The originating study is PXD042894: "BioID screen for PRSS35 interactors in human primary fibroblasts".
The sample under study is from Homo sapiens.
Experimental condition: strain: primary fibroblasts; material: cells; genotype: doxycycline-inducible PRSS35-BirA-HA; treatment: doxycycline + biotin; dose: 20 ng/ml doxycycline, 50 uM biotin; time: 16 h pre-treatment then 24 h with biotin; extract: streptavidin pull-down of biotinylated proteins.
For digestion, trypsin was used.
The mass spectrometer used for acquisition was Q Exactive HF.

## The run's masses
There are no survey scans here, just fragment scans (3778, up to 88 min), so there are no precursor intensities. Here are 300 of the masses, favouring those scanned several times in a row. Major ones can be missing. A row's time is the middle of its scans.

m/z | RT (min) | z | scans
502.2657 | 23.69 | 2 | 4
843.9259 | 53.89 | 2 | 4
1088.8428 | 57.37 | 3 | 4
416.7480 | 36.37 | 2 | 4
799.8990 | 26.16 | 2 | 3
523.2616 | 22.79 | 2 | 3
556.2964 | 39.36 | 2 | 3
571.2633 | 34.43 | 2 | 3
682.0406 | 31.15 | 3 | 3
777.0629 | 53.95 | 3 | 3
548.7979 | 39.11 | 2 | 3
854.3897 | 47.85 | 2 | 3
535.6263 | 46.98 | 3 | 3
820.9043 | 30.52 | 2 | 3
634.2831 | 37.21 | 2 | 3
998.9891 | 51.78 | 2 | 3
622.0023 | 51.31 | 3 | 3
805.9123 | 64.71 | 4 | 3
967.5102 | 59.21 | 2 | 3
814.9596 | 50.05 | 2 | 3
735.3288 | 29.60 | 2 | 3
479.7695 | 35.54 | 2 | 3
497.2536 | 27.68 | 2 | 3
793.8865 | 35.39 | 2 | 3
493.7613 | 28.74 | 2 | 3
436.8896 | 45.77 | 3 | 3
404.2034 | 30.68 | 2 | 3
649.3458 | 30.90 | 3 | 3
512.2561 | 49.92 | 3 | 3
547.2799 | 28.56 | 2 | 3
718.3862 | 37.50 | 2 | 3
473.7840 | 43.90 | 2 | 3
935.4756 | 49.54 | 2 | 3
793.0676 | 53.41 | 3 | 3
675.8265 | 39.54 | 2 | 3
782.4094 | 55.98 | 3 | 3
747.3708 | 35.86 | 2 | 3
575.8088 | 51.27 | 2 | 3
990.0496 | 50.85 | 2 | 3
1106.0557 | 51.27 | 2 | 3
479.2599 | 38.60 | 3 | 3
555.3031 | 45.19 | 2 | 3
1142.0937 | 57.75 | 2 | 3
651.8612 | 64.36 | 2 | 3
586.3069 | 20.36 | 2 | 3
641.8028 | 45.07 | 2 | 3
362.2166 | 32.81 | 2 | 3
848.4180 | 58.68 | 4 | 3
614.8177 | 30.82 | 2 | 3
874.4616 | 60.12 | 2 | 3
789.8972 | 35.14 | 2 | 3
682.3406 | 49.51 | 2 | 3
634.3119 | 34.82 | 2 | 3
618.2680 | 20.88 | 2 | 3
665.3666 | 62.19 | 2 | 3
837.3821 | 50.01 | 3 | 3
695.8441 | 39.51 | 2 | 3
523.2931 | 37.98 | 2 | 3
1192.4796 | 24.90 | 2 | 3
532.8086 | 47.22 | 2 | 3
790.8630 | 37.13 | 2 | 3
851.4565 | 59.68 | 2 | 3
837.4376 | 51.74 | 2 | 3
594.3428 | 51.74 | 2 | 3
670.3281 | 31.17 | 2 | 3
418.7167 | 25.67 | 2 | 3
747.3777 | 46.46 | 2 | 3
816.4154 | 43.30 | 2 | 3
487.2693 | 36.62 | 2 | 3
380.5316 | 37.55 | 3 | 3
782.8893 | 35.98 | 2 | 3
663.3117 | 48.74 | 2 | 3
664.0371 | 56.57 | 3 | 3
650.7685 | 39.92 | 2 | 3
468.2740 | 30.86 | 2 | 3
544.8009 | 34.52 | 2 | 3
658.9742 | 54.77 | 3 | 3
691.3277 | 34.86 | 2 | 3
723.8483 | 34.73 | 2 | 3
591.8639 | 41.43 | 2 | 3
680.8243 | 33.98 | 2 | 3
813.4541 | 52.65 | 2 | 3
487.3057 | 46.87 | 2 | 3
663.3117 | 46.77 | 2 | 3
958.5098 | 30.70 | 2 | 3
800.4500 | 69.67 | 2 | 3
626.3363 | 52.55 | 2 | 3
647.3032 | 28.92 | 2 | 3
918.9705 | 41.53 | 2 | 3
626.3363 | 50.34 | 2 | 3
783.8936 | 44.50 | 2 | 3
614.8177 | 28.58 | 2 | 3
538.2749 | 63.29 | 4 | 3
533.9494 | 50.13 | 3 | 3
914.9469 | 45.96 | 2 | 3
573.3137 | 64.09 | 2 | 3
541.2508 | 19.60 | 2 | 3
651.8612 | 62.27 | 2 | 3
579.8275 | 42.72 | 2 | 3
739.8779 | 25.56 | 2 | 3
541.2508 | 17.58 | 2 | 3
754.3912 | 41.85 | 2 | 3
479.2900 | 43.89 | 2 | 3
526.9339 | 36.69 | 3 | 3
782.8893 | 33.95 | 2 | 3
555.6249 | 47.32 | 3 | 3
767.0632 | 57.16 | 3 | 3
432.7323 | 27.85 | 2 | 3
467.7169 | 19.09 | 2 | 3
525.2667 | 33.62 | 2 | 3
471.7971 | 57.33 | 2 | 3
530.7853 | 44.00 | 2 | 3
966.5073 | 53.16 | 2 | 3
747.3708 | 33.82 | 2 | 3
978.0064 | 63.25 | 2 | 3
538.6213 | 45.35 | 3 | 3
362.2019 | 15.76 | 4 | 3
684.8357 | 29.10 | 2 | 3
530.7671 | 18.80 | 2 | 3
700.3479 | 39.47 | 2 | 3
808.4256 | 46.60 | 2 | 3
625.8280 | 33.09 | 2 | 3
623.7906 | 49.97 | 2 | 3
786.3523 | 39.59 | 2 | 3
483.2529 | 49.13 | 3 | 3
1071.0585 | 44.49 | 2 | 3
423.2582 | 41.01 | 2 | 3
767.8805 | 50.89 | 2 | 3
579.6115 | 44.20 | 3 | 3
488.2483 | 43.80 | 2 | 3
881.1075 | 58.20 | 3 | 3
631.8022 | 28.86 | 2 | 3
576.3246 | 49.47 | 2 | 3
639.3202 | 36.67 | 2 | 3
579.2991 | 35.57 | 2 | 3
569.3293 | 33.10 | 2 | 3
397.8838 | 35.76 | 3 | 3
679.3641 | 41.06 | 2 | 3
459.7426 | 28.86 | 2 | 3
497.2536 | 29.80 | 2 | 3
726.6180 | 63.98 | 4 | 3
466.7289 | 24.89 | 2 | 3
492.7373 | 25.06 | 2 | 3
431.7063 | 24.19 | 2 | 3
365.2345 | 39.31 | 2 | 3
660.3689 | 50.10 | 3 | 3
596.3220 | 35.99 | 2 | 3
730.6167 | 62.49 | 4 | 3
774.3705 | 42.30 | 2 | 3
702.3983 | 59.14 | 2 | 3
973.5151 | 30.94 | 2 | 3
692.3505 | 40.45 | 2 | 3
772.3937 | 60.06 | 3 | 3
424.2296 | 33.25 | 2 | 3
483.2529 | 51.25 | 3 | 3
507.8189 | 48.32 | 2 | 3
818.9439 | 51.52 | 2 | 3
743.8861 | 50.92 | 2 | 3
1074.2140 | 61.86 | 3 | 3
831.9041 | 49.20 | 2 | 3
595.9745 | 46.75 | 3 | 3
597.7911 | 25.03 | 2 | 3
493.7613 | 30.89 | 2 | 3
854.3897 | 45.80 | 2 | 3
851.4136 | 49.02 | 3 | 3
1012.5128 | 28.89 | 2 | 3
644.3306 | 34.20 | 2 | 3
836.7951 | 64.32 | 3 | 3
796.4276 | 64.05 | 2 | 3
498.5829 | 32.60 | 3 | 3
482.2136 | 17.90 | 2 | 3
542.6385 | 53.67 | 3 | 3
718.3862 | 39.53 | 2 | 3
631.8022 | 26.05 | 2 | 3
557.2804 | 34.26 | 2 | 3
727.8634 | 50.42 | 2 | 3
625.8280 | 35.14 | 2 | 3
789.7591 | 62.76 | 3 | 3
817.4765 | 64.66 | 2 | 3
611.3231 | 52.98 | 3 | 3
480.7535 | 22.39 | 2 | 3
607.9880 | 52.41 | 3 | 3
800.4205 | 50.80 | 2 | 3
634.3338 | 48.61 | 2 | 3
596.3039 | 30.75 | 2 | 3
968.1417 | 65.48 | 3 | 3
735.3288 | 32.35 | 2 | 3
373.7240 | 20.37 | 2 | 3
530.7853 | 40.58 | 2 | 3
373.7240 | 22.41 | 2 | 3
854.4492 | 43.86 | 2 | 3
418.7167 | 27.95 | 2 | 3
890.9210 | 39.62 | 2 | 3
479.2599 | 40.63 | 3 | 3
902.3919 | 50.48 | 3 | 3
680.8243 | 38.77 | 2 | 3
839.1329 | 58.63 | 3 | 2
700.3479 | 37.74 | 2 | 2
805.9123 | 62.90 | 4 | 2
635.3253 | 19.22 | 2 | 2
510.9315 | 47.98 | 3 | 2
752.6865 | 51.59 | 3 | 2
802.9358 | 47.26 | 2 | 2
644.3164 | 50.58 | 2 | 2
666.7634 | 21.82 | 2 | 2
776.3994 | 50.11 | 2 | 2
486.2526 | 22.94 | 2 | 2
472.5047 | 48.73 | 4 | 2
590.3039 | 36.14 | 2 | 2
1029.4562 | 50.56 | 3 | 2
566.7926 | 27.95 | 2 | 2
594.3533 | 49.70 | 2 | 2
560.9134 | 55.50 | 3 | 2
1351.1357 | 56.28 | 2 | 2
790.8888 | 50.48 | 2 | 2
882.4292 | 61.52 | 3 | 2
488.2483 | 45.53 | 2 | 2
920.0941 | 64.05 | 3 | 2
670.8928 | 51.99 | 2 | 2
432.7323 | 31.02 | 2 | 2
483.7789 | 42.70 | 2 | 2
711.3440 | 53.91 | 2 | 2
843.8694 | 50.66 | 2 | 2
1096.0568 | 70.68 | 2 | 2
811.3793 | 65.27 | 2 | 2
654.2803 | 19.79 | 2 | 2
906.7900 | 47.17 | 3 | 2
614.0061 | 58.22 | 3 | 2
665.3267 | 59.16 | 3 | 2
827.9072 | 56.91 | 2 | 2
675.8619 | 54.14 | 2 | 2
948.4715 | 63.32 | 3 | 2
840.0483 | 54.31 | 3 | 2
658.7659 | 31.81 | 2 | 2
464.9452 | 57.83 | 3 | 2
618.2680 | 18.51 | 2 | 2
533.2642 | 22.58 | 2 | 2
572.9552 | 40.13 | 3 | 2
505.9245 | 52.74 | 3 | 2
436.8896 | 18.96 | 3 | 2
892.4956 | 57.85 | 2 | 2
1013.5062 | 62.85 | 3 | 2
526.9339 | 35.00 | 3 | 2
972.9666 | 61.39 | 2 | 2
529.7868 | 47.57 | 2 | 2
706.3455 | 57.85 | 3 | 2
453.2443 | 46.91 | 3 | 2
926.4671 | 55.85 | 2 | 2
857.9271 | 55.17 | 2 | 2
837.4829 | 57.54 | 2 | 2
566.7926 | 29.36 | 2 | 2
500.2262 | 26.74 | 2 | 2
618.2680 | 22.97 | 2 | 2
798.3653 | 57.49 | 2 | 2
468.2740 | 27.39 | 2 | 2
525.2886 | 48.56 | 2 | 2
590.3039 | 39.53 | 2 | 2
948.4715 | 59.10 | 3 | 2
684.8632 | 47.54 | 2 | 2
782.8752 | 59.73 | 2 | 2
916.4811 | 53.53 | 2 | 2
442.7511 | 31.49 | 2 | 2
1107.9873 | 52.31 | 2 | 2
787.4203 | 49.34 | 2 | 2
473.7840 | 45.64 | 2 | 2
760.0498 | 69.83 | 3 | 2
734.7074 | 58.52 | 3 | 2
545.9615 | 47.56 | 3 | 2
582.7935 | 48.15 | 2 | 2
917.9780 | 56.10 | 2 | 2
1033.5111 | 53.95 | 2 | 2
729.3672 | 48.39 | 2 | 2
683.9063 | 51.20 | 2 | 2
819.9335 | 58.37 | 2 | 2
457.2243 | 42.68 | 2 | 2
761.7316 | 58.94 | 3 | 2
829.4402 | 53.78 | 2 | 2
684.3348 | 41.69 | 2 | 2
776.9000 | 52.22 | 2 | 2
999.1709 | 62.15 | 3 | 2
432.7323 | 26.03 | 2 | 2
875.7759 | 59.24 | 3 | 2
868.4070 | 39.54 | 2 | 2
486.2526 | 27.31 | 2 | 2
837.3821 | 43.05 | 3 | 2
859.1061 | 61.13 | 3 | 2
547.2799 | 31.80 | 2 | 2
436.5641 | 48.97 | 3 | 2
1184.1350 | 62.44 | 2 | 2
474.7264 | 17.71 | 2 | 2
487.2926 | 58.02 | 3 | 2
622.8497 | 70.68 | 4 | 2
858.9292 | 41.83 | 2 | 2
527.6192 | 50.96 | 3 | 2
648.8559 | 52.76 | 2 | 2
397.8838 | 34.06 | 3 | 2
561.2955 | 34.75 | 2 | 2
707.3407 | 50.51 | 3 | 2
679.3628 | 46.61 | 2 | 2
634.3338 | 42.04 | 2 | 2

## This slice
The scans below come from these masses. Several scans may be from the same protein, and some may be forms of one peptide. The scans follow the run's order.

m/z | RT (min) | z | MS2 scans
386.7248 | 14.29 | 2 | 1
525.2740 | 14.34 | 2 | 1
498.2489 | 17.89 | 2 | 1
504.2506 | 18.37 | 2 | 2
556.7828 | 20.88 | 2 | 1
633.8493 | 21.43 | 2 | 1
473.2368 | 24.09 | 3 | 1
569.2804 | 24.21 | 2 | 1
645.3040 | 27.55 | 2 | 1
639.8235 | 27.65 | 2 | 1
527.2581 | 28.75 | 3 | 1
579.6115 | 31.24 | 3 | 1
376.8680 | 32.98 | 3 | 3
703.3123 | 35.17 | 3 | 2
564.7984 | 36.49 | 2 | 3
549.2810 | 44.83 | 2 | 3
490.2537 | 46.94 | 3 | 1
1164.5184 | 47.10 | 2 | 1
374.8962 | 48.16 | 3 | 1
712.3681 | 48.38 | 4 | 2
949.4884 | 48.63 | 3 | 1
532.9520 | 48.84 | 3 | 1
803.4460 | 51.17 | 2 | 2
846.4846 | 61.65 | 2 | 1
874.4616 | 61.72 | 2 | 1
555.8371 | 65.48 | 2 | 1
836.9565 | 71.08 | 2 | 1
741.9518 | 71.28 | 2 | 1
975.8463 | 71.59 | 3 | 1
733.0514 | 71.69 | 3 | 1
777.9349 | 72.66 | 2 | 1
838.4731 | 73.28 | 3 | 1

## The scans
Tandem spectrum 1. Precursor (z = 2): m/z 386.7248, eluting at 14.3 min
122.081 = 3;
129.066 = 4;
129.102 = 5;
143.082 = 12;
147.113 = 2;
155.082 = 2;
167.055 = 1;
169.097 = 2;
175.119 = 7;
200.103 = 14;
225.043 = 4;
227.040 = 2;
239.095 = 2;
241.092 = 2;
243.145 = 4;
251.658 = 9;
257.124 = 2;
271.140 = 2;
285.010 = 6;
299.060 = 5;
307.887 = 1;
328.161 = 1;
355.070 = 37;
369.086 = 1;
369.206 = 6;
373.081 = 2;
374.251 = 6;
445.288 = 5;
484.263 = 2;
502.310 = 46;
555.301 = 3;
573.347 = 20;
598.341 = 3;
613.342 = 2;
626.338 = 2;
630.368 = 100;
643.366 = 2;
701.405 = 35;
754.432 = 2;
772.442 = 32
Peak identities: [(175.119, "y1"), (374.251, "y3"), (445.288, "y4"), (502.310, "y5"), (251.658, "y5²⁺"), (573.347, "y6"), (630.368, "y7"), (701.405, "y8"), (143.082, "b2"), (200.103, "b3"), (271.140, "b4"), (328.161, "b5"), (243.145, "y5-NH3²⁺"), (613.342, "y7-NH3"), (772.442, "parent"), (129.066, "internal AG"), (257.124, "internal AGAG")]
Peptide matches:
#1 AAGAGAAKR, probability 99%
Source protein: Histone H1.5 (H1-5, P16401)

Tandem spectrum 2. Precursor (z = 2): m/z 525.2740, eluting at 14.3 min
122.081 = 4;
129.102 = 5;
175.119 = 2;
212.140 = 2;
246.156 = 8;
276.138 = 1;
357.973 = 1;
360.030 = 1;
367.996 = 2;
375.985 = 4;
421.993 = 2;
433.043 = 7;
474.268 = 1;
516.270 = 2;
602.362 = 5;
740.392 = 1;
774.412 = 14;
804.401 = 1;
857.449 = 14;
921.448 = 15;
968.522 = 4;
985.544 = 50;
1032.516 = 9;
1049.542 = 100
Peak identities: [(175.119, "y1"), (246.156, "y2"), (474.268, "y4"), (602.362, "y5"), (774.412, "y7"), (921.448, "y8"), (276.138, "b2"), (804.401, "b7"), (857.449, "y8-CH4SO"), (212.140, "b2-CH4SO"), (740.392, "b7-CH4SO"), (516.270, "parent-H2O²⁺"), (1049.542, "parent")]
Peptide matches:
#1 KM(+15.99)GDKVEAR, probability 99%
Source protein: Pyruvate carboxylase, mitochondrial (PC, P11498)

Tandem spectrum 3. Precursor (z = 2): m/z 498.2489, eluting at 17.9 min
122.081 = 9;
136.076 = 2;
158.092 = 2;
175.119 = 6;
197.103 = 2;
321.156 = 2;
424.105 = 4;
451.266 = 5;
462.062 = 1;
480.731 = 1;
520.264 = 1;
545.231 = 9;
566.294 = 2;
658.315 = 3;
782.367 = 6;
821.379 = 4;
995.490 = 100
Peak identities: [(175.119, "y1"), (451.266, "y3"), (566.294, "y4"), (782.367, "y6"), (545.231, "b5"), (658.315, "b6"), (821.379, "b7"), (158.092, "y1-NH3"), (321.156, "y2-NH3"), (197.103, "b2-NH3"), (995.490, "parent"), (136.076, "imm(Y)")]
Peptide matches:
#1 GRSEDIYR, probability 99%
Source protein: UDP-glucose:glycoprotein glucosyltransferase 1 (UGGT1, Q9NYU2)

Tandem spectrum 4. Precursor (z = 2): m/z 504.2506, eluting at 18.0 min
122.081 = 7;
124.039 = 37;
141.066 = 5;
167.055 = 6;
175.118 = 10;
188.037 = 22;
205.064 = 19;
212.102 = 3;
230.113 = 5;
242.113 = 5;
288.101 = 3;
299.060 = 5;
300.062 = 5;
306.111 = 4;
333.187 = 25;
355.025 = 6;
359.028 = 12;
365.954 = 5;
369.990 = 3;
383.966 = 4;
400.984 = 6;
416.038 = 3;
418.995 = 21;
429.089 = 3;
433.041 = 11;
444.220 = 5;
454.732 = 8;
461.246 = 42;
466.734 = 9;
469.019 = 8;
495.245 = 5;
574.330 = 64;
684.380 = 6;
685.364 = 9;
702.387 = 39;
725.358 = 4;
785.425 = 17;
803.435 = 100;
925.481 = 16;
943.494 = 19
Peak identities: [(175.118, "y1"), (333.187, "y3"), (461.246, "y4"), (574.330, "y5"), (702.387, "y6"), (803.435, "y7"), (205.064, "b2"), (306.111, "b3"), (444.220, "y4-NH3"), (684.380, "y6-H2O"), (685.364, "y6-NH3"), (785.425, "y7-H2O"), (466.734, "y8-H2O²⁺"), (141.066, "b2-CH4SO"), (242.113, "b3-CH4SO"), (288.101, "b3-H2O"), (495.245, "parent-H2O²⁺"), (212.102, "internal TQ-H2O"), (230.113, "internal TQ")]
Peptide matches:
#1 GM(+15.99)TQLQGTR, probability 99%
Source protein: Collagen alpha-3(VI) chain (COL6A3, P12111)

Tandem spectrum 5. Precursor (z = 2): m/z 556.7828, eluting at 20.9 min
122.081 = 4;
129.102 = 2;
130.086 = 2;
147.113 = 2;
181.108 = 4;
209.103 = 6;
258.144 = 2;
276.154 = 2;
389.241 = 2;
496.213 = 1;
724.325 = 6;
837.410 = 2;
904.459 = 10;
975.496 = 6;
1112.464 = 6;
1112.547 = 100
Peak identities: [(147.113, "y1"), (276.154, "y2"), (389.241, "y3"), (904.459, "y8"), (975.496, "y9"), (209.103, "b2"), (496.213, "b5"), (724.325, "b7"), (837.410, "b8"), (129.102, "y1-H2O"), (130.086, "y1-NH3"), (258.144, "y2-H2O"), (181.108, "a2")]
Peptide matches:
#1 HAGTEVELEK, probability 99%
Source protein: E3 ubiquitin-protein ligase RBBP6 (RBBP6, Q7Z6E9)

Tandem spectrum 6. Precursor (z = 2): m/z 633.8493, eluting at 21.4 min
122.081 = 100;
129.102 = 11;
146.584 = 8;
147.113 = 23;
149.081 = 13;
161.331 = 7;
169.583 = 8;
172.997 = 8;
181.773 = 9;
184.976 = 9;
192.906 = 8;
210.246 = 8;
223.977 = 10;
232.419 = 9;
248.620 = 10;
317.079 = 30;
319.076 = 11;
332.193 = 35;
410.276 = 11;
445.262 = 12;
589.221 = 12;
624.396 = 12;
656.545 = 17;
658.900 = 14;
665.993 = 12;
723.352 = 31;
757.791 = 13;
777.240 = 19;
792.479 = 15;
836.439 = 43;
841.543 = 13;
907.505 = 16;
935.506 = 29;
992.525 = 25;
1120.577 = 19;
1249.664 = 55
Peak identities: [(147.113, "y1"), (332.193, "y3"), (723.352, "b8"), (836.439, "b9"), (935.506, "b10"), (992.525, "b11"), (1120.577, "b12"), (129.102, "y1-H2O"), (907.505, "a10")]
Peptide matches:
#1 RGNSGPPGIVGQK, probability 90%
Source protein: Collagen alpha-3(VI) chain (COL6A3, P12111)

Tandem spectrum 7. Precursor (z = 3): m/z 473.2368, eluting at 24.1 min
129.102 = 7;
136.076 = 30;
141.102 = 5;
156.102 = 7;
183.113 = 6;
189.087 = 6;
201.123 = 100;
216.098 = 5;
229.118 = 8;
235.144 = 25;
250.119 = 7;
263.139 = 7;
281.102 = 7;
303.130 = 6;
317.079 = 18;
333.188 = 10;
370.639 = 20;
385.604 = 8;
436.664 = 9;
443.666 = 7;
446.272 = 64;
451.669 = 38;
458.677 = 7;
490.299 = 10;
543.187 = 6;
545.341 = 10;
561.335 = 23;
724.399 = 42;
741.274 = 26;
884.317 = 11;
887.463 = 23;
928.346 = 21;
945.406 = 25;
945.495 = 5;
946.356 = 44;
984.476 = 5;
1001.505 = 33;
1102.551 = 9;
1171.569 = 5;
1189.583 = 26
Peak identities: [(490.299, "y4"), (561.335, "y5"), (724.399, "y6"), (887.463, "y7"), (1001.505, "y8"), (1102.551, "y9"), (1189.583, "y10"), (229.118, "b2"), (129.102, "y1-H2O"), (984.476, "y8-NH3"), (1171.569, "y10-H2O"), (201.123, "a2"), (189.087, "internal ST"), (216.098, "internal TN"), (303.130, "internal STN"), (136.076, "imm(Y)")]
Peptide matches:
#1 DISTNYYASQKK, probability 99%
Source protein: Endoplasmin (HSP90B1, P14625)

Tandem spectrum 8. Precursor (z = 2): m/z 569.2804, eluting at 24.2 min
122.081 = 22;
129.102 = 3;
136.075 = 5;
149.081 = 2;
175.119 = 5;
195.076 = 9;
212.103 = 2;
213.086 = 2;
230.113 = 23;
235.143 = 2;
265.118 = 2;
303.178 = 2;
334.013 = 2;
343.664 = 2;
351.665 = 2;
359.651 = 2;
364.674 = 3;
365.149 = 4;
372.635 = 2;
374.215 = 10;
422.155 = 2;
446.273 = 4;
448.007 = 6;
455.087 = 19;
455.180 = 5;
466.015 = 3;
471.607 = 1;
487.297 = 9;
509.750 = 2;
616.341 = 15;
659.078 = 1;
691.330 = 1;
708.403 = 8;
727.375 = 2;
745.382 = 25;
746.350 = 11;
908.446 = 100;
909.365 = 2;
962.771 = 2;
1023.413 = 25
Peak identities: [(745.382, "y6"), (908.446, "y7"), (230.113, "b2"), (129.102, "y1-H2O"), (727.375, "y6-H2O"), (509.750, "y8-H2O²⁺"), (212.103, "b2-H2O"), (213.086, "b2-NH3"), (136.075, "imm(Y)")]
Peptide matches:
#1 TQYNEQINK, probability 85%
Source protein: E3 ubiquitin-protein ligase DZIP3 (DZIP3, Q86Y13)

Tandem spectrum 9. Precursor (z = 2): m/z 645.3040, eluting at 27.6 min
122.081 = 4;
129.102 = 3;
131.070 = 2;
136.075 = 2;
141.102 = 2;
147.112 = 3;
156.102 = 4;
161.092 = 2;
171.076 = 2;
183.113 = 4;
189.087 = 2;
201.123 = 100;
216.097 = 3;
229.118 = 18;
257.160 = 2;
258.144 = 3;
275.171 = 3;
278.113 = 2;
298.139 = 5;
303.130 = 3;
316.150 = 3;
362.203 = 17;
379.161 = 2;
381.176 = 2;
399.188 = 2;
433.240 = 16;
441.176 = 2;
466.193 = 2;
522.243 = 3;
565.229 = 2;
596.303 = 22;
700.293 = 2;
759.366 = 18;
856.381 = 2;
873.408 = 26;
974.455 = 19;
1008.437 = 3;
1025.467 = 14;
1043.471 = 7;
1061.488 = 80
Compared with scan 7, the neutral mass is about 128.10 Da lighter. Recurring here: that scan's b2. Shifted by that mass: that scan's y4 to 362.203 (y3 here), y5 to 433.240 (y4 here), y6 to 596.303 (y5 here), y7 to 759.366 (y6 here), y8 to 873.408 (y7 here).
Peak identities: [(147.112, "y1"), (275.171, "y2"), (362.203, "y3"), (433.240, "y4"), (596.303, "y5"), (759.366, "y6"), (873.408, "y7"), (974.455, "y8"), (1061.488, "y9"), (229.118, "b2"), (316.150, "b3"), (129.102, "y1-H2O"), (257.160, "y2-H2O"), (258.144, "y2-NH3"), (856.381, "y7-NH3"), (1043.471, "y9-H2O"), (522.243, "y9-H2O²⁺"), (298.139, "b3-H2O"), (399.188, "b4-H2O"), (201.123, "a2"), (161.092, "internal ST-CO"), (171.076, "internal ST-H2O"), (189.087, "internal ST"), (216.097, "internal TN"), (278.113, "internal NY"), (303.130, "internal STN"), (379.161, "internal TNY"), (441.176, "internal NYY"), (466.193, "internal STNY"), (136.075, "imm(Y)")]
Peptide matches:
#1 DISTNYYASQK, probability 99%
Source protein: Endoplasmin (HSP90B1, P14625)

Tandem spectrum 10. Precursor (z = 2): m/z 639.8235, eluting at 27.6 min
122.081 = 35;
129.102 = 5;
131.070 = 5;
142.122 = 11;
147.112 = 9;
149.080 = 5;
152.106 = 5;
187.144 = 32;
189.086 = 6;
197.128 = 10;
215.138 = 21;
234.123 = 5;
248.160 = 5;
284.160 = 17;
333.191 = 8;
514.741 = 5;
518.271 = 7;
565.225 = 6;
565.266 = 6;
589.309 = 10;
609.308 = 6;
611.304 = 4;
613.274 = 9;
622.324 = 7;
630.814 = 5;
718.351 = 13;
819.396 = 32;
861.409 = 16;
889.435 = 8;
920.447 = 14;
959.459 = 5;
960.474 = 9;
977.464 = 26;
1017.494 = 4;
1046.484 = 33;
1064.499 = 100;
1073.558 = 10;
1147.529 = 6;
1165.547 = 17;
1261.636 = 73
Peak identities: [(977.464, "y8"), (1064.499, "y9"), (1165.547, "y10"), (215.138, "b2"), (889.435, "b8"), (959.459, "y8-H2O"), (1046.484, "y9-H2O"), (1147.529, "y10-H2O"), (197.128, "b2-H2O"), (284.160, "b3-H2O"), (187.144, "a2"), (630.814, "parent-H2O²⁺"), (189.086, "internal TS")]
Peptide matches:
#1 LTSRSSQESQR, probability 90%
Source protein: Sodium bicarbonate cotransporter 3 (SLC4A7, Q9Y6M7)

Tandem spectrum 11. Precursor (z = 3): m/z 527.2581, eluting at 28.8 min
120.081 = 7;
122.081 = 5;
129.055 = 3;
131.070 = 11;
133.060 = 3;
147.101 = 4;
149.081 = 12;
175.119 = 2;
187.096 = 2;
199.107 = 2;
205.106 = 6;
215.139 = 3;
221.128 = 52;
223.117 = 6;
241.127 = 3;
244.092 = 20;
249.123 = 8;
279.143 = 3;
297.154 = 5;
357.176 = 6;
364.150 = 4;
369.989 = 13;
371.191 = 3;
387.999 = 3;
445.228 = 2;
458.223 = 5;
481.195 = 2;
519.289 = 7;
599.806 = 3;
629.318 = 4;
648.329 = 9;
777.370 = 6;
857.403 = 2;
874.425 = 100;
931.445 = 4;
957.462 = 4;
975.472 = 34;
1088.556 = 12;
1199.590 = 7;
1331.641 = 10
Peak identities: [(175.119, "y1"), (519.289, "y4"), (648.329, "y5"), (777.370, "y6"), (874.425, "y7"), (975.472, "y8"), (1088.556, "y9"), (1331.641, "y11"), (249.123, "b2"), (364.150, "b3"), (857.403, "y7-NH3"), (957.462, "y8-H2O"), (1199.590, "y10-NH3"), (599.806, "y10-H2O²⁺"), (221.128, "a2"), (199.107, "internal TP"), (215.139, "internal LT"), (244.092, "internal DQ"), (357.176, "internal DQL"), (458.223, "internal DQLT"), (120.081, "imm(F)")]
Peptide matches:
#1 TFDQLTPEESKER, probability 99%
Source protein: Calumenin (CALU, O43852)

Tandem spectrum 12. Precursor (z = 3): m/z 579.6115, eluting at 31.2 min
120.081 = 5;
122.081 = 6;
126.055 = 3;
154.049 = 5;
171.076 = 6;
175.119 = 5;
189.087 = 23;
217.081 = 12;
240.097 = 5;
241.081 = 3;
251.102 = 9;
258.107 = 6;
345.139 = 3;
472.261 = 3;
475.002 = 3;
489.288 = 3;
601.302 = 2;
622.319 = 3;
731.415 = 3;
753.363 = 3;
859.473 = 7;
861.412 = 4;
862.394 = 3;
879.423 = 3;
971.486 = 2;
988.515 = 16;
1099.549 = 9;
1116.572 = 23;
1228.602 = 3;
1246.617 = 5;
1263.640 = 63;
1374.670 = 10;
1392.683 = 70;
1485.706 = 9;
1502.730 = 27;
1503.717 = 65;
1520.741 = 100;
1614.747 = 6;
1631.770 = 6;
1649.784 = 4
Peak identities: [(175.119, "y1"), (489.288, "y4"), (731.415, "y6"), (859.473, "y7"), (988.515, "y8"), (1116.572, "y9"), (1263.640, "y10"), (1392.683, "y11"), (1520.741, "y12"), (1649.784, "y13"), (217.081, "b2"), (345.139, "b3"), (472.261, "y4-NH3"), (601.302, "y5-NH3"), (971.486, "y8-NH3"), (1099.549, "y9-NH3"), (1246.617, "y10-NH3"), (1374.670, "y11-H2O"), (1502.730, "y12-H2O"), (1503.717, "y12-NH3"), (1631.770, "y13-H2O"), (189.087, "a2"), (240.097, "internal EQ-H2O"), (258.107, "internal EQ"), (120.081, "imm(F)")]
Peptide matches:
#1 SEQEFQEQLESARR, probability 99%
Source protein: Methylcrotonoyl-CoA carboxylase subunit alpha, mitochondrial (MCCC1, Q96RQ3)

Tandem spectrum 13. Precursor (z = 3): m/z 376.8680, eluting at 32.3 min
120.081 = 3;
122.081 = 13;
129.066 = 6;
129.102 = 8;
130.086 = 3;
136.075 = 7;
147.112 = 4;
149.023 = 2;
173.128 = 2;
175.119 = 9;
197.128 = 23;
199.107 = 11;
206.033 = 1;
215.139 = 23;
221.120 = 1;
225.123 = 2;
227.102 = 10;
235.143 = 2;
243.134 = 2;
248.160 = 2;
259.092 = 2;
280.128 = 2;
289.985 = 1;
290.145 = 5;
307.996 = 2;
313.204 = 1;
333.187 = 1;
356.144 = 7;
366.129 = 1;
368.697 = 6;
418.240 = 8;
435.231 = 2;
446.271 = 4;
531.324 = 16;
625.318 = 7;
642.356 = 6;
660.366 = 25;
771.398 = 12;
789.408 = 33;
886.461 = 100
Peak identities: [(175.119, "y1"), (789.408, "y7"), (886.461, "y8"), (243.134, "b2"), (771.398, "y7-H2O"), (225.123, "b2-H2O"), (215.139, "a2")]
Peptide matches:
#1 ELPDTVGELR, probability 70%
Source protein: E3 ubiquitin-protein ligase LRSAM1 (LRSAM1, Q6UWE0), if the peptide is right

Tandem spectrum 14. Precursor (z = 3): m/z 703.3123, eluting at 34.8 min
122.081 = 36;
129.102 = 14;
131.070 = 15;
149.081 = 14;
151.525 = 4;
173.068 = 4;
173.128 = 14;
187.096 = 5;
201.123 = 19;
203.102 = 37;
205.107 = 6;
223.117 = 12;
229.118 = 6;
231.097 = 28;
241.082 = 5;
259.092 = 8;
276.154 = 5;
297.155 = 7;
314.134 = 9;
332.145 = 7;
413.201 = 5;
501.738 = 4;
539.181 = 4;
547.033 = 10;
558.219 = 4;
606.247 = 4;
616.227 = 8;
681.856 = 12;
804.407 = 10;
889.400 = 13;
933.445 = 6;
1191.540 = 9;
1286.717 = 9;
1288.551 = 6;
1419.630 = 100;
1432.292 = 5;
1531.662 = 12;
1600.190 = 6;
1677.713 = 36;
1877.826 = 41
Peak identities: [(276.154, "y2"), (203.102, "y3²⁺"), (804.407, "y7"), (933.445, "y8"), (1191.540, "y10"), (1419.630, "y12"), (1677.713, "y14"), (1877.826, "y16"), (231.097, "b2"), (332.145, "b3"), (129.102, "y1-H2O"), (314.134, "b3-H2O"), (413.201, "b4-H2O"), (173.128, "internal TV-CO"), (201.123, "internal TV"), (229.118, "internal VE"), (241.082, "internal EE-H2O"), (259.092, "internal EE"), (616.227, "internal PMEEE")]
Peptide matches:
#1 TETVEEPMEEEEAAKEEK, probability 99%
Source protein: Endoplasmin (HSP90B1, P14625)

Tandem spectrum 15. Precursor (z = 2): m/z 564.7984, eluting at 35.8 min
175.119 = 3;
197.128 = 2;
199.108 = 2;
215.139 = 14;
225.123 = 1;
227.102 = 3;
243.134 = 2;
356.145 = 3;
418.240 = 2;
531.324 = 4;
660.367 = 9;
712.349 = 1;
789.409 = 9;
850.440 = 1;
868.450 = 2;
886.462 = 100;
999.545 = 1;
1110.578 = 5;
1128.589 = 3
Peak identities: [(175.119, "y1"), (789.409, "y7"), (886.462, "y8"), (999.545, "y9"), (243.134, "b2"), (712.349, "b7"), (868.450, "y8-H2O"), (225.123, "b2-H2O"), (215.139, "a2"), (1128.589, "parent")]
Peptide matches:
#1 ELPDTVGELR, probability 99%
Source protein: E3 ubiquitin-protein ligase LRSAM1 (LRSAM1, Q6UWE0)

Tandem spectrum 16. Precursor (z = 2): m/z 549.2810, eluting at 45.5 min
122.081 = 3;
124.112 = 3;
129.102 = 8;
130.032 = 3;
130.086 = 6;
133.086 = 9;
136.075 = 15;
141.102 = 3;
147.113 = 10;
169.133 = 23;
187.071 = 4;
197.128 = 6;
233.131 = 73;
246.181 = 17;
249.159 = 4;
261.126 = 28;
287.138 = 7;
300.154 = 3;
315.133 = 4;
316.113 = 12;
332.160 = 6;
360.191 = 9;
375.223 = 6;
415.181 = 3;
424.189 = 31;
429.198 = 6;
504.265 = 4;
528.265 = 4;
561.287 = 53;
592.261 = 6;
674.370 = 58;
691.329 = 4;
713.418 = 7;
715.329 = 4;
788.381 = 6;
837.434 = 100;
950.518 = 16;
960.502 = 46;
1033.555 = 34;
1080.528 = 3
Peak identities: [(147.113, "y1"), (837.434, "y7"), (950.518, "y8"), (261.126, "b2"), (360.191, "b3"), (129.102, "y1-H2O"), (130.086, "y1-NH3"), (197.128, "b2-CH4SO"), (233.131, "a2")]
Peptide matches:
#1 M(+15.99)LVDFLSEK, probability 99%
Source protein: Olfactory receptor 4N4 (OR4N4, Q8N0Y3) (or a close relative)

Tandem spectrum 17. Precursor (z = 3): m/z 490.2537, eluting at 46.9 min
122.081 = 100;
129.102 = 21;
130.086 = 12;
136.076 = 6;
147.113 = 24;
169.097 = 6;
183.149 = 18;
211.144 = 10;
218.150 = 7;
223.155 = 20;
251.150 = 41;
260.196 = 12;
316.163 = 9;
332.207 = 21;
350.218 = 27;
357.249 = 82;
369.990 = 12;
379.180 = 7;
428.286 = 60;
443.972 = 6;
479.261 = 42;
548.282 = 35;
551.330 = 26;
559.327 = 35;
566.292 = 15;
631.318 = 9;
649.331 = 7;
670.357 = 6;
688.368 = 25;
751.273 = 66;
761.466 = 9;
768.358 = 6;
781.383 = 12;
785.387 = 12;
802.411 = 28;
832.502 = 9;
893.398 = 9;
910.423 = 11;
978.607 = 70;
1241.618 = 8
Peak identities: [(147.113, "y1"), (260.196, "y2"), (357.249, "y3"), (428.286, "y4"), (559.327, "y5"), (688.368, "y6"), (802.411, "y7"), (251.150, "b2"), (350.218, "b3"), (479.261, "b4"), (566.292, "b5"), (781.383, "b7"), (910.423, "b8"), (129.102, "y1-H2O"), (130.086, "y1-NH3"), (670.357, "y6-H2O"), (785.387, "y7-NH3"), (332.207, "b3-H2O"), (548.282, "b5-H2O"), (649.331, "b6-H2O"), (893.398, "b8-NH3"), (223.155, "a2"), (169.097, "internal AP"), (183.149, "internal PL-CO"), (211.144, "internal PL")]
Peptide matches:
#1 HLVESTNEMAPLK, probability 99%
Source protein: UDP-glucose:glycoprotein glucosyltransferase 1 (UGGT1, Q9NYU2)

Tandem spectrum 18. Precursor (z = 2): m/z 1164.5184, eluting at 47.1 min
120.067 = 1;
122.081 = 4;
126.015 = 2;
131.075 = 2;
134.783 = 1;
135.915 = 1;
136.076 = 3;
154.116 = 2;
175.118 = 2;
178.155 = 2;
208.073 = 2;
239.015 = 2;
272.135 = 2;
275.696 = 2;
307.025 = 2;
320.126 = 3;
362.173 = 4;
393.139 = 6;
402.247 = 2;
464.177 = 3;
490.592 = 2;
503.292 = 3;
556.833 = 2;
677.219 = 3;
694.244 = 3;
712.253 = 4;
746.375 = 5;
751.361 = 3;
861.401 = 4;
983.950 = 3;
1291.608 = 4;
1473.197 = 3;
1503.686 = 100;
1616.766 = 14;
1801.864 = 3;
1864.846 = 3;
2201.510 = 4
Peak identities: [(175.118, "y1"), (402.247, "y3"), (503.292, "y4"), (746.375, "y6"), (861.401, "y7"), (1291.608, "y11"), (1503.686, "y13"), (1616.766, "y14"), (1864.846, "y16"), (393.139, "b3"), (464.177, "b4"), (712.253, "b6"), (272.135, "y2-NH3"), (694.244, "b6-H2O"), (320.126, "internal ATM(+15.99)"), (362.173, "internal TM(+15.99)L"), (136.076, "imm(Y)")]
Peptide matches:
#1 NDYATM(+15.99)LPDSTEIDQDTINR, probability 99%
Source protein: Collagen alpha-2(VI) chain (COL6A2, P12110)

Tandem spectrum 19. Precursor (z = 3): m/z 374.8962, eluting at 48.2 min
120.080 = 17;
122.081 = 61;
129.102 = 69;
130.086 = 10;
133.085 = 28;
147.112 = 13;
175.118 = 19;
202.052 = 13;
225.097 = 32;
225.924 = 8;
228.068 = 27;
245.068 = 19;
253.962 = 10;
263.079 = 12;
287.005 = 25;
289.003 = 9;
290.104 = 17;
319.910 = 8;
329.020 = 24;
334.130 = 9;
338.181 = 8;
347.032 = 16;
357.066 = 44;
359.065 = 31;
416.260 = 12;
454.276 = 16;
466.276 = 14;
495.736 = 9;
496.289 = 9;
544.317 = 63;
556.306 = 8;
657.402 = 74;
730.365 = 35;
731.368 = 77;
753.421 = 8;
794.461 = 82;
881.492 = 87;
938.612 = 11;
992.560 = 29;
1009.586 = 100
Peak identities: [(175.118, "y1"), (416.260, "y3"), (544.317, "y4"), (657.402, "y5"), (794.461, "y6"), (881.492, "y7"), (1009.586, "y8"), (466.276, "b4"), (992.560, "y8-NH3"), (496.289, "y8-H2O²⁺"), (225.097, "internal SH"), (338.181, "internal SHI")]
Peptide matches:
#1 IKSHIQQLR, probability 99%
Source protein: UDP-glucose:glycoprotein glucosyltransferase 1 (UGGT1, Q9NYU2)

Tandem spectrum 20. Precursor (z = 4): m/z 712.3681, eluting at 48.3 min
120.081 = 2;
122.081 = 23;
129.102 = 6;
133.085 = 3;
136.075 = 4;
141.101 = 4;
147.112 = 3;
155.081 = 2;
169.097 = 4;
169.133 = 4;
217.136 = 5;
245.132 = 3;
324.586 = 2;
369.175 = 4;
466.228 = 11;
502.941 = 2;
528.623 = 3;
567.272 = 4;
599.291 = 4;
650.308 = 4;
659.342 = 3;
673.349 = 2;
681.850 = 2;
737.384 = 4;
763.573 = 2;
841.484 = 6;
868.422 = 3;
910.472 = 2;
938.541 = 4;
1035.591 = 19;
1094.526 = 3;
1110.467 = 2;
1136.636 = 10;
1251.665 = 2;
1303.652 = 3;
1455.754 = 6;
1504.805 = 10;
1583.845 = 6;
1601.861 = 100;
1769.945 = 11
Peak identities: [(147.112, "y1"), (841.484, "y7"), (938.541, "y8"), (1035.591, "y9"), (1136.636, "y10"), (1251.665, "y11"), (1504.805, "y14"), (1601.861, "y15"), (1769.945, "y17"), (245.132, "b2"), (129.102, "y1-H2O"), (1583.845, "y15-H2O"), (217.136, "a2"), (141.101, "internal PA-CO"), (155.081, "internal GP"), (169.097, "internal PA"), (369.175, "internal PGVD"), (466.228, "internal PPGVD"), (567.272, "internal PPGVDT"), (120.081, "imm(F)")]
Peptide matches:
#1 IMNSFGPSAATPAPPGVDTPPPSRPEKK, probability 90%
Source protein: Collagen alpha-3(VI) chain (COL6A3, P12111)

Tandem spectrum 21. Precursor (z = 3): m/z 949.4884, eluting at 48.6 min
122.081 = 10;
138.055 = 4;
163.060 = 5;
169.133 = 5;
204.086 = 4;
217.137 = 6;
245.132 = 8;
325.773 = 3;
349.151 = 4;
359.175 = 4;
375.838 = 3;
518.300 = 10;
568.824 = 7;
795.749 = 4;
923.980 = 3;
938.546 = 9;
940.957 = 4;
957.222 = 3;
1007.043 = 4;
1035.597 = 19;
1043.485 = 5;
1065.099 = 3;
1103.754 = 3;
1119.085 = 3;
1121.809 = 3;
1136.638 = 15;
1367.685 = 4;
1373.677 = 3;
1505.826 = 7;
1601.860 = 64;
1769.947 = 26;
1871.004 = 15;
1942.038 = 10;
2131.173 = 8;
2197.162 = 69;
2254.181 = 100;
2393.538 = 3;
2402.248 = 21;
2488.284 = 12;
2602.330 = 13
The same neutral mass as scan 20, at another charge and at about the same time. Shared peaks include that scan's b2, y8, y9, y10, y15 and y17.
Peak identities: [(938.546, "y8"), (1035.597, "y9"), (518.300, "y9²⁺"), (1136.638, "y10"), (568.824, "y10²⁺"), (1601.860, "y15"), (1769.947, "y17"), (1871.004, "y18"), (1942.038, "y19"), (1007.043, "y20²⁺"), (2197.162, "y22"), (2254.181, "y23"), (2488.284, "y25"), (2602.330, "y26"), (245.132, "b2"), (359.175, "b3"), (1119.085, "y23-NH3²⁺"), (217.137, "a2"), (349.151, "internal NSF")]
Peptide matches:
#1 IMNSFGPSAATPAPPGVDTPPPSRPEKK, probability 90%
Source protein: Collagen alpha-3(VI) chain (COL6A3, P12111)

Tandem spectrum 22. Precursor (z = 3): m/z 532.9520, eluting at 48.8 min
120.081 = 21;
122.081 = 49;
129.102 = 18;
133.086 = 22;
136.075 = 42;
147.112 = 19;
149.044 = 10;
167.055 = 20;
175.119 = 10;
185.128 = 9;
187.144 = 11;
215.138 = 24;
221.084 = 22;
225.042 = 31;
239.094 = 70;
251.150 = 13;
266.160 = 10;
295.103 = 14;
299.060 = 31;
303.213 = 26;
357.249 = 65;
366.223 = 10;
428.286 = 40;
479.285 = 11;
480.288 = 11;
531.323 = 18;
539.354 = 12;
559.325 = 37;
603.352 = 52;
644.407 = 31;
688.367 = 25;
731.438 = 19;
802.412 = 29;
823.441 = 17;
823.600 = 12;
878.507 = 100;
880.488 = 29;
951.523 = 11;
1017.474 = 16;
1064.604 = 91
Compared with scan 17, this peptide measures about 128.09 Da heavier. Recurring here: that scan's y1, y3, y4, y5, y6 and y7.
Peak identities: [(147.112, "y1"), (357.249, "y3"), (428.286, "y4"), (559.325, "y5"), (688.367, "y6"), (802.412, "y7"), (266.160, "b2"), (129.102, "y1-H2O")]
Peptide matches:
#1 KHLVESTNEMAPLK, probability 99%
Source protein: UDP-glucose:glycoprotein glucosyltransferase 1 (UGGT1, Q9NYU2)

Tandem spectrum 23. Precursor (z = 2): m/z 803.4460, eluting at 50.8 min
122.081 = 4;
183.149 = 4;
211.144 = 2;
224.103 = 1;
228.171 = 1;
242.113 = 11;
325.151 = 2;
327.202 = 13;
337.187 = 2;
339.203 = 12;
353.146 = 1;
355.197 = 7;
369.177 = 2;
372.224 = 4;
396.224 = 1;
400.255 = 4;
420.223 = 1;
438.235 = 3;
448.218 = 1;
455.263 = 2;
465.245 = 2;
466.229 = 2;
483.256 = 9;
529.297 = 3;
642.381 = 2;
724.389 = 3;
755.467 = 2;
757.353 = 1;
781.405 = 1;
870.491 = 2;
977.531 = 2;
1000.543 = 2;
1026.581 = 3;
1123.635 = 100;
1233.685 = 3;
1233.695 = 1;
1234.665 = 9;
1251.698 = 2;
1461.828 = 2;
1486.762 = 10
Peak identities: [(372.224, "y3"), (1251.698, "y11"), (1234.665, "b11"), (355.197, "y3-NH3"), (483.256, "y4-NH3"), (1233.685, "y11-H2O")]
Peptide matches:
#1 TRPHLASSQKQPQK, probability 60%
Source protein: Zinc finger protein 175 (ZNF175, Q9Y473), if the peptide is right

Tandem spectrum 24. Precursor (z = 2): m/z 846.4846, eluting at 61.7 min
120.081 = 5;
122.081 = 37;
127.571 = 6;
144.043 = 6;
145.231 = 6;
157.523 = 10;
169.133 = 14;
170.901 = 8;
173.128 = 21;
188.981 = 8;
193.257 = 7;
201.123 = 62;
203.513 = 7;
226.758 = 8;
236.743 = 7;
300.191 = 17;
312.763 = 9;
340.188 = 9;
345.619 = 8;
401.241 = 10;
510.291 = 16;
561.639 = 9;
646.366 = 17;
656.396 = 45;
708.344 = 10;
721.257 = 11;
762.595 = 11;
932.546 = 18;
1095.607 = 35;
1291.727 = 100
Peak identities: [(1291.727, "y11"), (646.366, "y11²⁺"), (401.241, "b4"), (120.081, "imm(F)")]
Peptide matches:
#1 SSLIAEFNSELKILK, probability 60%
Source protein: Protein unc-80 homolog (UNC80, Q8N2C7), if the peptide is right

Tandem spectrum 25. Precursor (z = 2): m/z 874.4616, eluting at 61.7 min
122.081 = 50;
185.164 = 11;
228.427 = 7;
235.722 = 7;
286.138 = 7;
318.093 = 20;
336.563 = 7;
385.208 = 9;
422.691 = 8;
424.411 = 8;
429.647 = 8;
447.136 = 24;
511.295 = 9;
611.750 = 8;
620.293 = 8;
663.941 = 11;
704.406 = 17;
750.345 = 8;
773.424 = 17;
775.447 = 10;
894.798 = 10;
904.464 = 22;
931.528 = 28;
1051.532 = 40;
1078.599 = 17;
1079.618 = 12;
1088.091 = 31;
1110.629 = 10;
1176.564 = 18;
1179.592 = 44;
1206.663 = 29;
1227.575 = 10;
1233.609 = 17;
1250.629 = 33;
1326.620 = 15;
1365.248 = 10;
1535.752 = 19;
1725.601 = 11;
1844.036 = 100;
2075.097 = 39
Peak identities: [(773.424, "y7"), (904.464, "y8"), (1051.532, "y9"), (1179.592, "y10"), (1250.629, "y11"), (1535.752, "y14"), (385.208, "b4"), (1233.609, "y11-NH3"), (185.164, "a2"), (286.138, "internal GDL")]
Peptide matches:
#1 IVGDLAQFMVQNGLSR, probability 90%
Source protein: Pyruvate carboxylase, mitochondrial (PC, P11498)

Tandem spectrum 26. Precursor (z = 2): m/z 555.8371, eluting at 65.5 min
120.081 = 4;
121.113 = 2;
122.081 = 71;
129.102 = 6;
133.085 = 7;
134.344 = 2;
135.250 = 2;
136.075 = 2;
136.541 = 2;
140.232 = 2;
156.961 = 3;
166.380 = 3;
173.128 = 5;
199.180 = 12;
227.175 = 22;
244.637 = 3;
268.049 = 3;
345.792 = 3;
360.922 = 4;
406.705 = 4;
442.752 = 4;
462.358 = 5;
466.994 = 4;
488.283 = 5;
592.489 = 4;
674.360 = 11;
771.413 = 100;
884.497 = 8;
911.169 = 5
Peak identities: [(488.283, "y4"), (674.360, "y5"), (771.413, "y6"), (884.497, "y7"), (442.752, "y7²⁺"), (227.175, "b2"), (199.180, "a2")]
Peptide matches:
#1 LLLPWLEAR, probability 99%
Source protein: Clathrin heavy chain 1 (CLTC, Q00610)

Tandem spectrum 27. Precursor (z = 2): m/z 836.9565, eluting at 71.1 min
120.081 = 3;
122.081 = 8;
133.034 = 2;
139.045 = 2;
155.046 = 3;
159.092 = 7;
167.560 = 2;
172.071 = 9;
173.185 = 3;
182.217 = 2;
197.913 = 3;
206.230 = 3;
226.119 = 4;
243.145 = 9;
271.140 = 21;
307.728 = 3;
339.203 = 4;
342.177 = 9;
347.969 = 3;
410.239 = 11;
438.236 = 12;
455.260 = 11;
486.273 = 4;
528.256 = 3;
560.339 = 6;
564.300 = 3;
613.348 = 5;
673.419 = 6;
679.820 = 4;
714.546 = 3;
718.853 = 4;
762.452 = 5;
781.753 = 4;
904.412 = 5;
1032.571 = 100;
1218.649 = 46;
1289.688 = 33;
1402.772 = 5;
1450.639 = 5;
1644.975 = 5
Peak identities: [(560.339, "y6"), (673.419, "y7"), (1032.571, "y10"), (1218.649, "y11"), (1289.688, "y12"), (1402.772, "y13"), (172.071, "b2"), (271.140, "b3"), (455.260, "b5"), (155.046, "b2-NH3"), (438.236, "b5-NH3"), (243.145, "a3"), (120.081, "imm(F)"), (159.092, "imm(W)")]
Peptide matches:
#1 GNVLAWPDFLSGIVGK, probability 90%
Source protein: Sushi, von Willebrand factor type A, EGF and pentraxin domain-containing protein 1 (SVEP1, Q4LDE5)

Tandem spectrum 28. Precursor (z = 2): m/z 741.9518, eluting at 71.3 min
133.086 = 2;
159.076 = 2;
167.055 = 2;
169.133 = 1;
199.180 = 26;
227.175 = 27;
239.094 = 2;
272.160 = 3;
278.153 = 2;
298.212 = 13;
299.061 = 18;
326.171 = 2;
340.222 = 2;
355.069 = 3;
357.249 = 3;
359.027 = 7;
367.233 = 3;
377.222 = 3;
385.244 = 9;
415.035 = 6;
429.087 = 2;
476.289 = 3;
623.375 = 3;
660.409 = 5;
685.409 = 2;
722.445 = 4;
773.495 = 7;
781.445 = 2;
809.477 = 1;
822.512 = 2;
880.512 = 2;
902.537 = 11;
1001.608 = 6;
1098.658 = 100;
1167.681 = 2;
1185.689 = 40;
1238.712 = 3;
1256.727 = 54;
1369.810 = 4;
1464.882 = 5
Peak identities: [(278.153, "y2"), (377.222, "y3"), (476.289, "y4"), (660.409, "y6"), (773.495, "y7"), (902.537, "y8"), (1001.608, "y9"), (1098.658, "y10"), (1185.689, "y11"), (1256.727, "y12"), (1369.810, "y13"), (685.409, "y13²⁺"), (227.175, "b2"), (298.212, "b3"), (385.244, "b4"), (1167.681, "y11-H2O"), (1238.712, "y12-H2O"), (367.233, "b4-H2O"), (199.180, "a2"), (357.249, "a4"), (159.076, "internal AS"), (272.160, "internal LAS"), (326.171, "internal PVE"), (623.375, "internal PVELAL")]
Peptide matches:
#1 ILASPVELALVVMK, probability 99%
Source protein: UDP-glucose:glycoprotein glucosyltransferase 1 (UGGT1, Q9NYU2)

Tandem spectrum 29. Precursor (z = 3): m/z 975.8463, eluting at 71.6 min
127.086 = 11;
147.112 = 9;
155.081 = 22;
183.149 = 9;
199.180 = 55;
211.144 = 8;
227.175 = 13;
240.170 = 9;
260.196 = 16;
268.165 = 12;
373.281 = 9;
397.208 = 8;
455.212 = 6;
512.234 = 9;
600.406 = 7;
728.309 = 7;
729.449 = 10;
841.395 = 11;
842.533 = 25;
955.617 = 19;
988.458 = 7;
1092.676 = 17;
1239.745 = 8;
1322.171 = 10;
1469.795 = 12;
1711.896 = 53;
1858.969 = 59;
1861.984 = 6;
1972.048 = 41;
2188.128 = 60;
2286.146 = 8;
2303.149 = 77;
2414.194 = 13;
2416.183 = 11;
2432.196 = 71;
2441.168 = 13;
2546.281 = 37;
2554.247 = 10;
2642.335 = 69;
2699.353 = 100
Peak identities: [(147.112, "y1"), (260.196, "y2"), (373.281, "y3"), (600.406, "y5"), (729.449, "y6"), (842.533, "y7"), (955.617, "y8"), (1092.676, "y9"), (1239.745, "y10"), (1469.795, "y12"), (1711.896, "y14"), (1858.969, "y15"), (1972.048, "y16"), (2188.128, "y18"), (2303.149, "y19"), (2432.196, "y20"), (2642.335, "y22"), (2699.353, "y23"), (227.175, "b2"), (2414.194, "y20-H2O"), (199.180, "a2"), (127.086, "internal GP-CO"), (155.081, "internal GP"), (183.149, "internal PL-CO"), (211.144, "internal PL"), (268.165, "internal IGP"), (397.208, "internal GPLE"), (455.212, "internal PLED")]
Peptide matches:
#1 IIGPLEDSELFNQDDFHLLENIILK, probability 99%
Source protein: UDP-glucose:glycoprotein glucosyltransferase 1 (UGGT1, Q9NYU2)

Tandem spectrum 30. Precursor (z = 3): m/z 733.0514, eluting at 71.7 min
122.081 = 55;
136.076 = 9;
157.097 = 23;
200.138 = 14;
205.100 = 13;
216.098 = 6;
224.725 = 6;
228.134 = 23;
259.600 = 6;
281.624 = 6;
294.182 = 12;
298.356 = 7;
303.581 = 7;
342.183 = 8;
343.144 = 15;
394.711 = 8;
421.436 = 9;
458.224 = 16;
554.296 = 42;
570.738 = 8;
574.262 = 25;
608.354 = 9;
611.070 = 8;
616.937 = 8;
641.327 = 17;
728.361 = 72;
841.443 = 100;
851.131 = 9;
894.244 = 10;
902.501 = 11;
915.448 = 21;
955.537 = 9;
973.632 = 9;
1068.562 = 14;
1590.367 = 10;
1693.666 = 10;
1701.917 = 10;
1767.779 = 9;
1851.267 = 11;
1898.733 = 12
Peak identities: [(294.182, "y2"), (554.296, "y4"), (641.327, "y5"), (728.361, "y6"), (841.443, "y7"), (1068.562, "y9"), (574.262, "b5"), (915.448, "b8"), (205.100, "a2"), (200.138, "internal NL-CO"), (216.098, "internal TN"), (228.134, "internal NL"), (342.183, "internal PMI"), (343.144, "internal NPM"), (136.076, "imm(Y)")]
Peptide matches:
#1 TMNLNPMILTNILSSPYFK, probability 90%
Source protein: Pre-mRNA-splicing factor 38B (PRPF38B, Q5VTL8)

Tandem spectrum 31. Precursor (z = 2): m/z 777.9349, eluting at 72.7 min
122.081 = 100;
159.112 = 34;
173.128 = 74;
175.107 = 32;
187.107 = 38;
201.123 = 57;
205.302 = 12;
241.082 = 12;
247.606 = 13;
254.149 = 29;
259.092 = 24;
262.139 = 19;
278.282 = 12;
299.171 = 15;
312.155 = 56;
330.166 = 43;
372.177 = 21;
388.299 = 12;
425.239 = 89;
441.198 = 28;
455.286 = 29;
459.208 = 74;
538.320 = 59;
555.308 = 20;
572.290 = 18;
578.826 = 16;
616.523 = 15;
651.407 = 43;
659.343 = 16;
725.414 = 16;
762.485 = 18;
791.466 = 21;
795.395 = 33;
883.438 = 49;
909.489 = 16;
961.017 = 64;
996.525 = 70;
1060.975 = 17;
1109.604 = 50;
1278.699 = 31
Peak identities: [(175.107, "y2"), (262.139, "y3"), (201.123, "b2"), (330.166, "b3"), (459.208, "b4"), (572.290, "b5"), (883.438, "b8"), (996.525, "b9"), (1109.604, "b10"), (312.155, "b3-H2O"), (441.198, "b4-H2O"), (173.128, "a2"), (159.112, "internal SV-CO"), (187.107, "internal SV"), (241.082, "internal EE-H2O"), (259.092, "internal EE"), (372.177, "internal LEE"), (425.239, "internal LPVD"), (455.286, "internal DIIL"), (538.320, "internal PVDII"), (651.407, "internal PVDIIL")]
Peptide matches:
#1 SLEELPVDIILASVG, probability 99%
Source protein: Coatomer subunit gamma-1 (COPG1, Q9Y678)

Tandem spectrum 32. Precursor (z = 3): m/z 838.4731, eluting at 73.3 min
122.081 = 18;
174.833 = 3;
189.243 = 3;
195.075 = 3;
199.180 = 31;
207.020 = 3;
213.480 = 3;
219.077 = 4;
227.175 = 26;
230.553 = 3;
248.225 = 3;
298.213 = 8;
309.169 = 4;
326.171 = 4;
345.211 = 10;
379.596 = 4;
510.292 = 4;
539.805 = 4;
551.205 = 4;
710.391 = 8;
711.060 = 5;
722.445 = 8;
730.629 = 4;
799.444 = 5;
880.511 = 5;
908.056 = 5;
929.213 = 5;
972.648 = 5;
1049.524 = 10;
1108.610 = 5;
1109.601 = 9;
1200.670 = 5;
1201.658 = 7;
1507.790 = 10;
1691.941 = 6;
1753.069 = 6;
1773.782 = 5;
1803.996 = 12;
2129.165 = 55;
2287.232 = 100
Compared with scan 28, the neutral mass is about 1030.51 Da heavier. Shared peaks include scan 28's b2 and b3. Moved by the same mass, divided by the ion's charge: that scan's y7 to 1803.996 (y16 here), y10 to 2129.165 (y19 here), y12 to 2287.232 (y21 here), y13²⁺ to 1200.670 (y22²⁺ here).
Peak identities: [(345.211, "y3"), (1049.524, "y9"), (1803.996, "y16"), (2129.165, "y19"), (1108.610, "y20²⁺"), (2287.232, "y21"), (1200.670, "y22²⁺"), (227.175, "b2"), (298.213, "b3"), (199.180, "a2"), (326.171, "internal PVE"), (510.292, "internal PVELA")]
Peptide matches:
#1 ILASPVELALVVMKDLSQNFPTK, probability 90%
Source protein: UDP-glucose:glycoprotein glucosyltransferase 1 (UGGT1, Q9NYU2)

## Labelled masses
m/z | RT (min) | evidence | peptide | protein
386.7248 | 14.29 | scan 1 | AAGAGAAKR | H1-5
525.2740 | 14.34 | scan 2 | KM(+15.99)GDKVEAR | PC
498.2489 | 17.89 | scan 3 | GRSEDIYR | UGGT1
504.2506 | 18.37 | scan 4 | GM(+15.99)TQLQGTR | COL6A3
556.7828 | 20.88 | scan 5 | HAGTEVELEK | RBBP6
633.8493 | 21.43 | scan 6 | RGNSGPPGIVGQK | COL6A3
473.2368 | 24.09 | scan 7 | DISTNYYASQKK | HSP90B1
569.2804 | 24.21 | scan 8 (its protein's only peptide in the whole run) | TQYNEQINK | DZIP3 (rests on one peptide)
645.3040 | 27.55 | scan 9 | DISTNYYASQK | HSP90B1
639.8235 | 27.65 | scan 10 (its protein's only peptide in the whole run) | LTSRSSQESQR | SLC4A7 (rests on one peptide)
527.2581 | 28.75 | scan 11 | TFDQLTPEESKER | CALU
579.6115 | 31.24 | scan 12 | SEQEFQEQLESARR | MCCC1
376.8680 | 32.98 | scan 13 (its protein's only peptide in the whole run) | ELPDTVGELR (uncertain) | LRSAM1, if the peptide is right (rests on one peptide)
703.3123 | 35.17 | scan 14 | TETVEEPMEEEEAAKEEK | HSP90B1
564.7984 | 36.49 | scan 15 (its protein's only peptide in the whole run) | ELPDTVGELR | LRSAM1 (rests on one peptide)
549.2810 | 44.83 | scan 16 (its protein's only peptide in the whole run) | M(+15.99)LVDFLSEK | OR4N4 (or a close relative) (rests on one peptide)
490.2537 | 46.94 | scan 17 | HLVESTNEMAPLK | UGGT1
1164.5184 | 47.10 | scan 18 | NDYATM(+15.99)LPDSTEIDQDTINR | COL6A2
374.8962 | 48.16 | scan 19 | IKSHIQQLR | UGGT1
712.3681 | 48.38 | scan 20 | IMNSFGPSAATPAPPGVDTPPPSRPEKK | COL6A3
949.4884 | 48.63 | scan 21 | IMNSFGPSAATPAPPGVDTPPPSRPEKK | COL6A3
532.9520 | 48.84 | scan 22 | KHLVESTNEMAPLK | UGGT1
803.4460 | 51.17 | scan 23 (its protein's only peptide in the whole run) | TRPHLASSQKQPQK (uncertain) | ZNF175, if the peptide is right (rests on one peptide)
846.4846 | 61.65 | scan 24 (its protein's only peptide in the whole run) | SSLIAEFNSELKILK (uncertain) | UNC80, if the peptide is right (rests on one peptide)
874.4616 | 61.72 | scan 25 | IVGDLAQFMVQNGLSR | PC
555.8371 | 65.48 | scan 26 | LLLPWLEAR | CLTC
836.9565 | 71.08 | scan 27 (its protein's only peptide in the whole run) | GNVLAWPDFLSGIVGK | SVEP1 (rests on one peptide)
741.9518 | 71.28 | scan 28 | ILASPVELALVVMK | UGGT1
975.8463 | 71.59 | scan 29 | IIGPLEDSELFNQDDFHLLENIILK | UGGT1
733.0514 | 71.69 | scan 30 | TMNLNPMILTNILSSPYFK | PRPF38B
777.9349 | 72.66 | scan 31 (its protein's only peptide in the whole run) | SLEELPVDIILASVG | COPG1 (rests on one peptide)
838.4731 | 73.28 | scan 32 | ILASPVELALVVMKDLSQNFPTK | UGGT1

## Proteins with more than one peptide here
- Scans 2 and 25: 2 peptides of Pyruvate carboxylase, mitochondrial (PC, P11498). These scans cover residues 148-156 and 913-928 of its 1178 residues.
- Scans 3, 17, 19, 22, 28, 29 and 32: 7 peptides of UDP-glucose:glycoprotein glucosyltransferase 1 (UGGT1, Q9NYU2). These scans cover residues 306-319, 334-356, 899-923, 929-937 and 1170-1177 of its 1555 residues.
- Scans 4, 6, 20 and 21: 3 peptides of Collagen alpha-3(VI) chain (COL6A3, P12111). These scans cover residues 1609-1636, 2343-2355 and 2705-2713 of its 3177 residues.
- Scans 7, 9 and 14: 3 peptides of Endoplasmin (HSP90B1, P14625). These scans cover residues 286-303 and 672-683 of its 803 residues.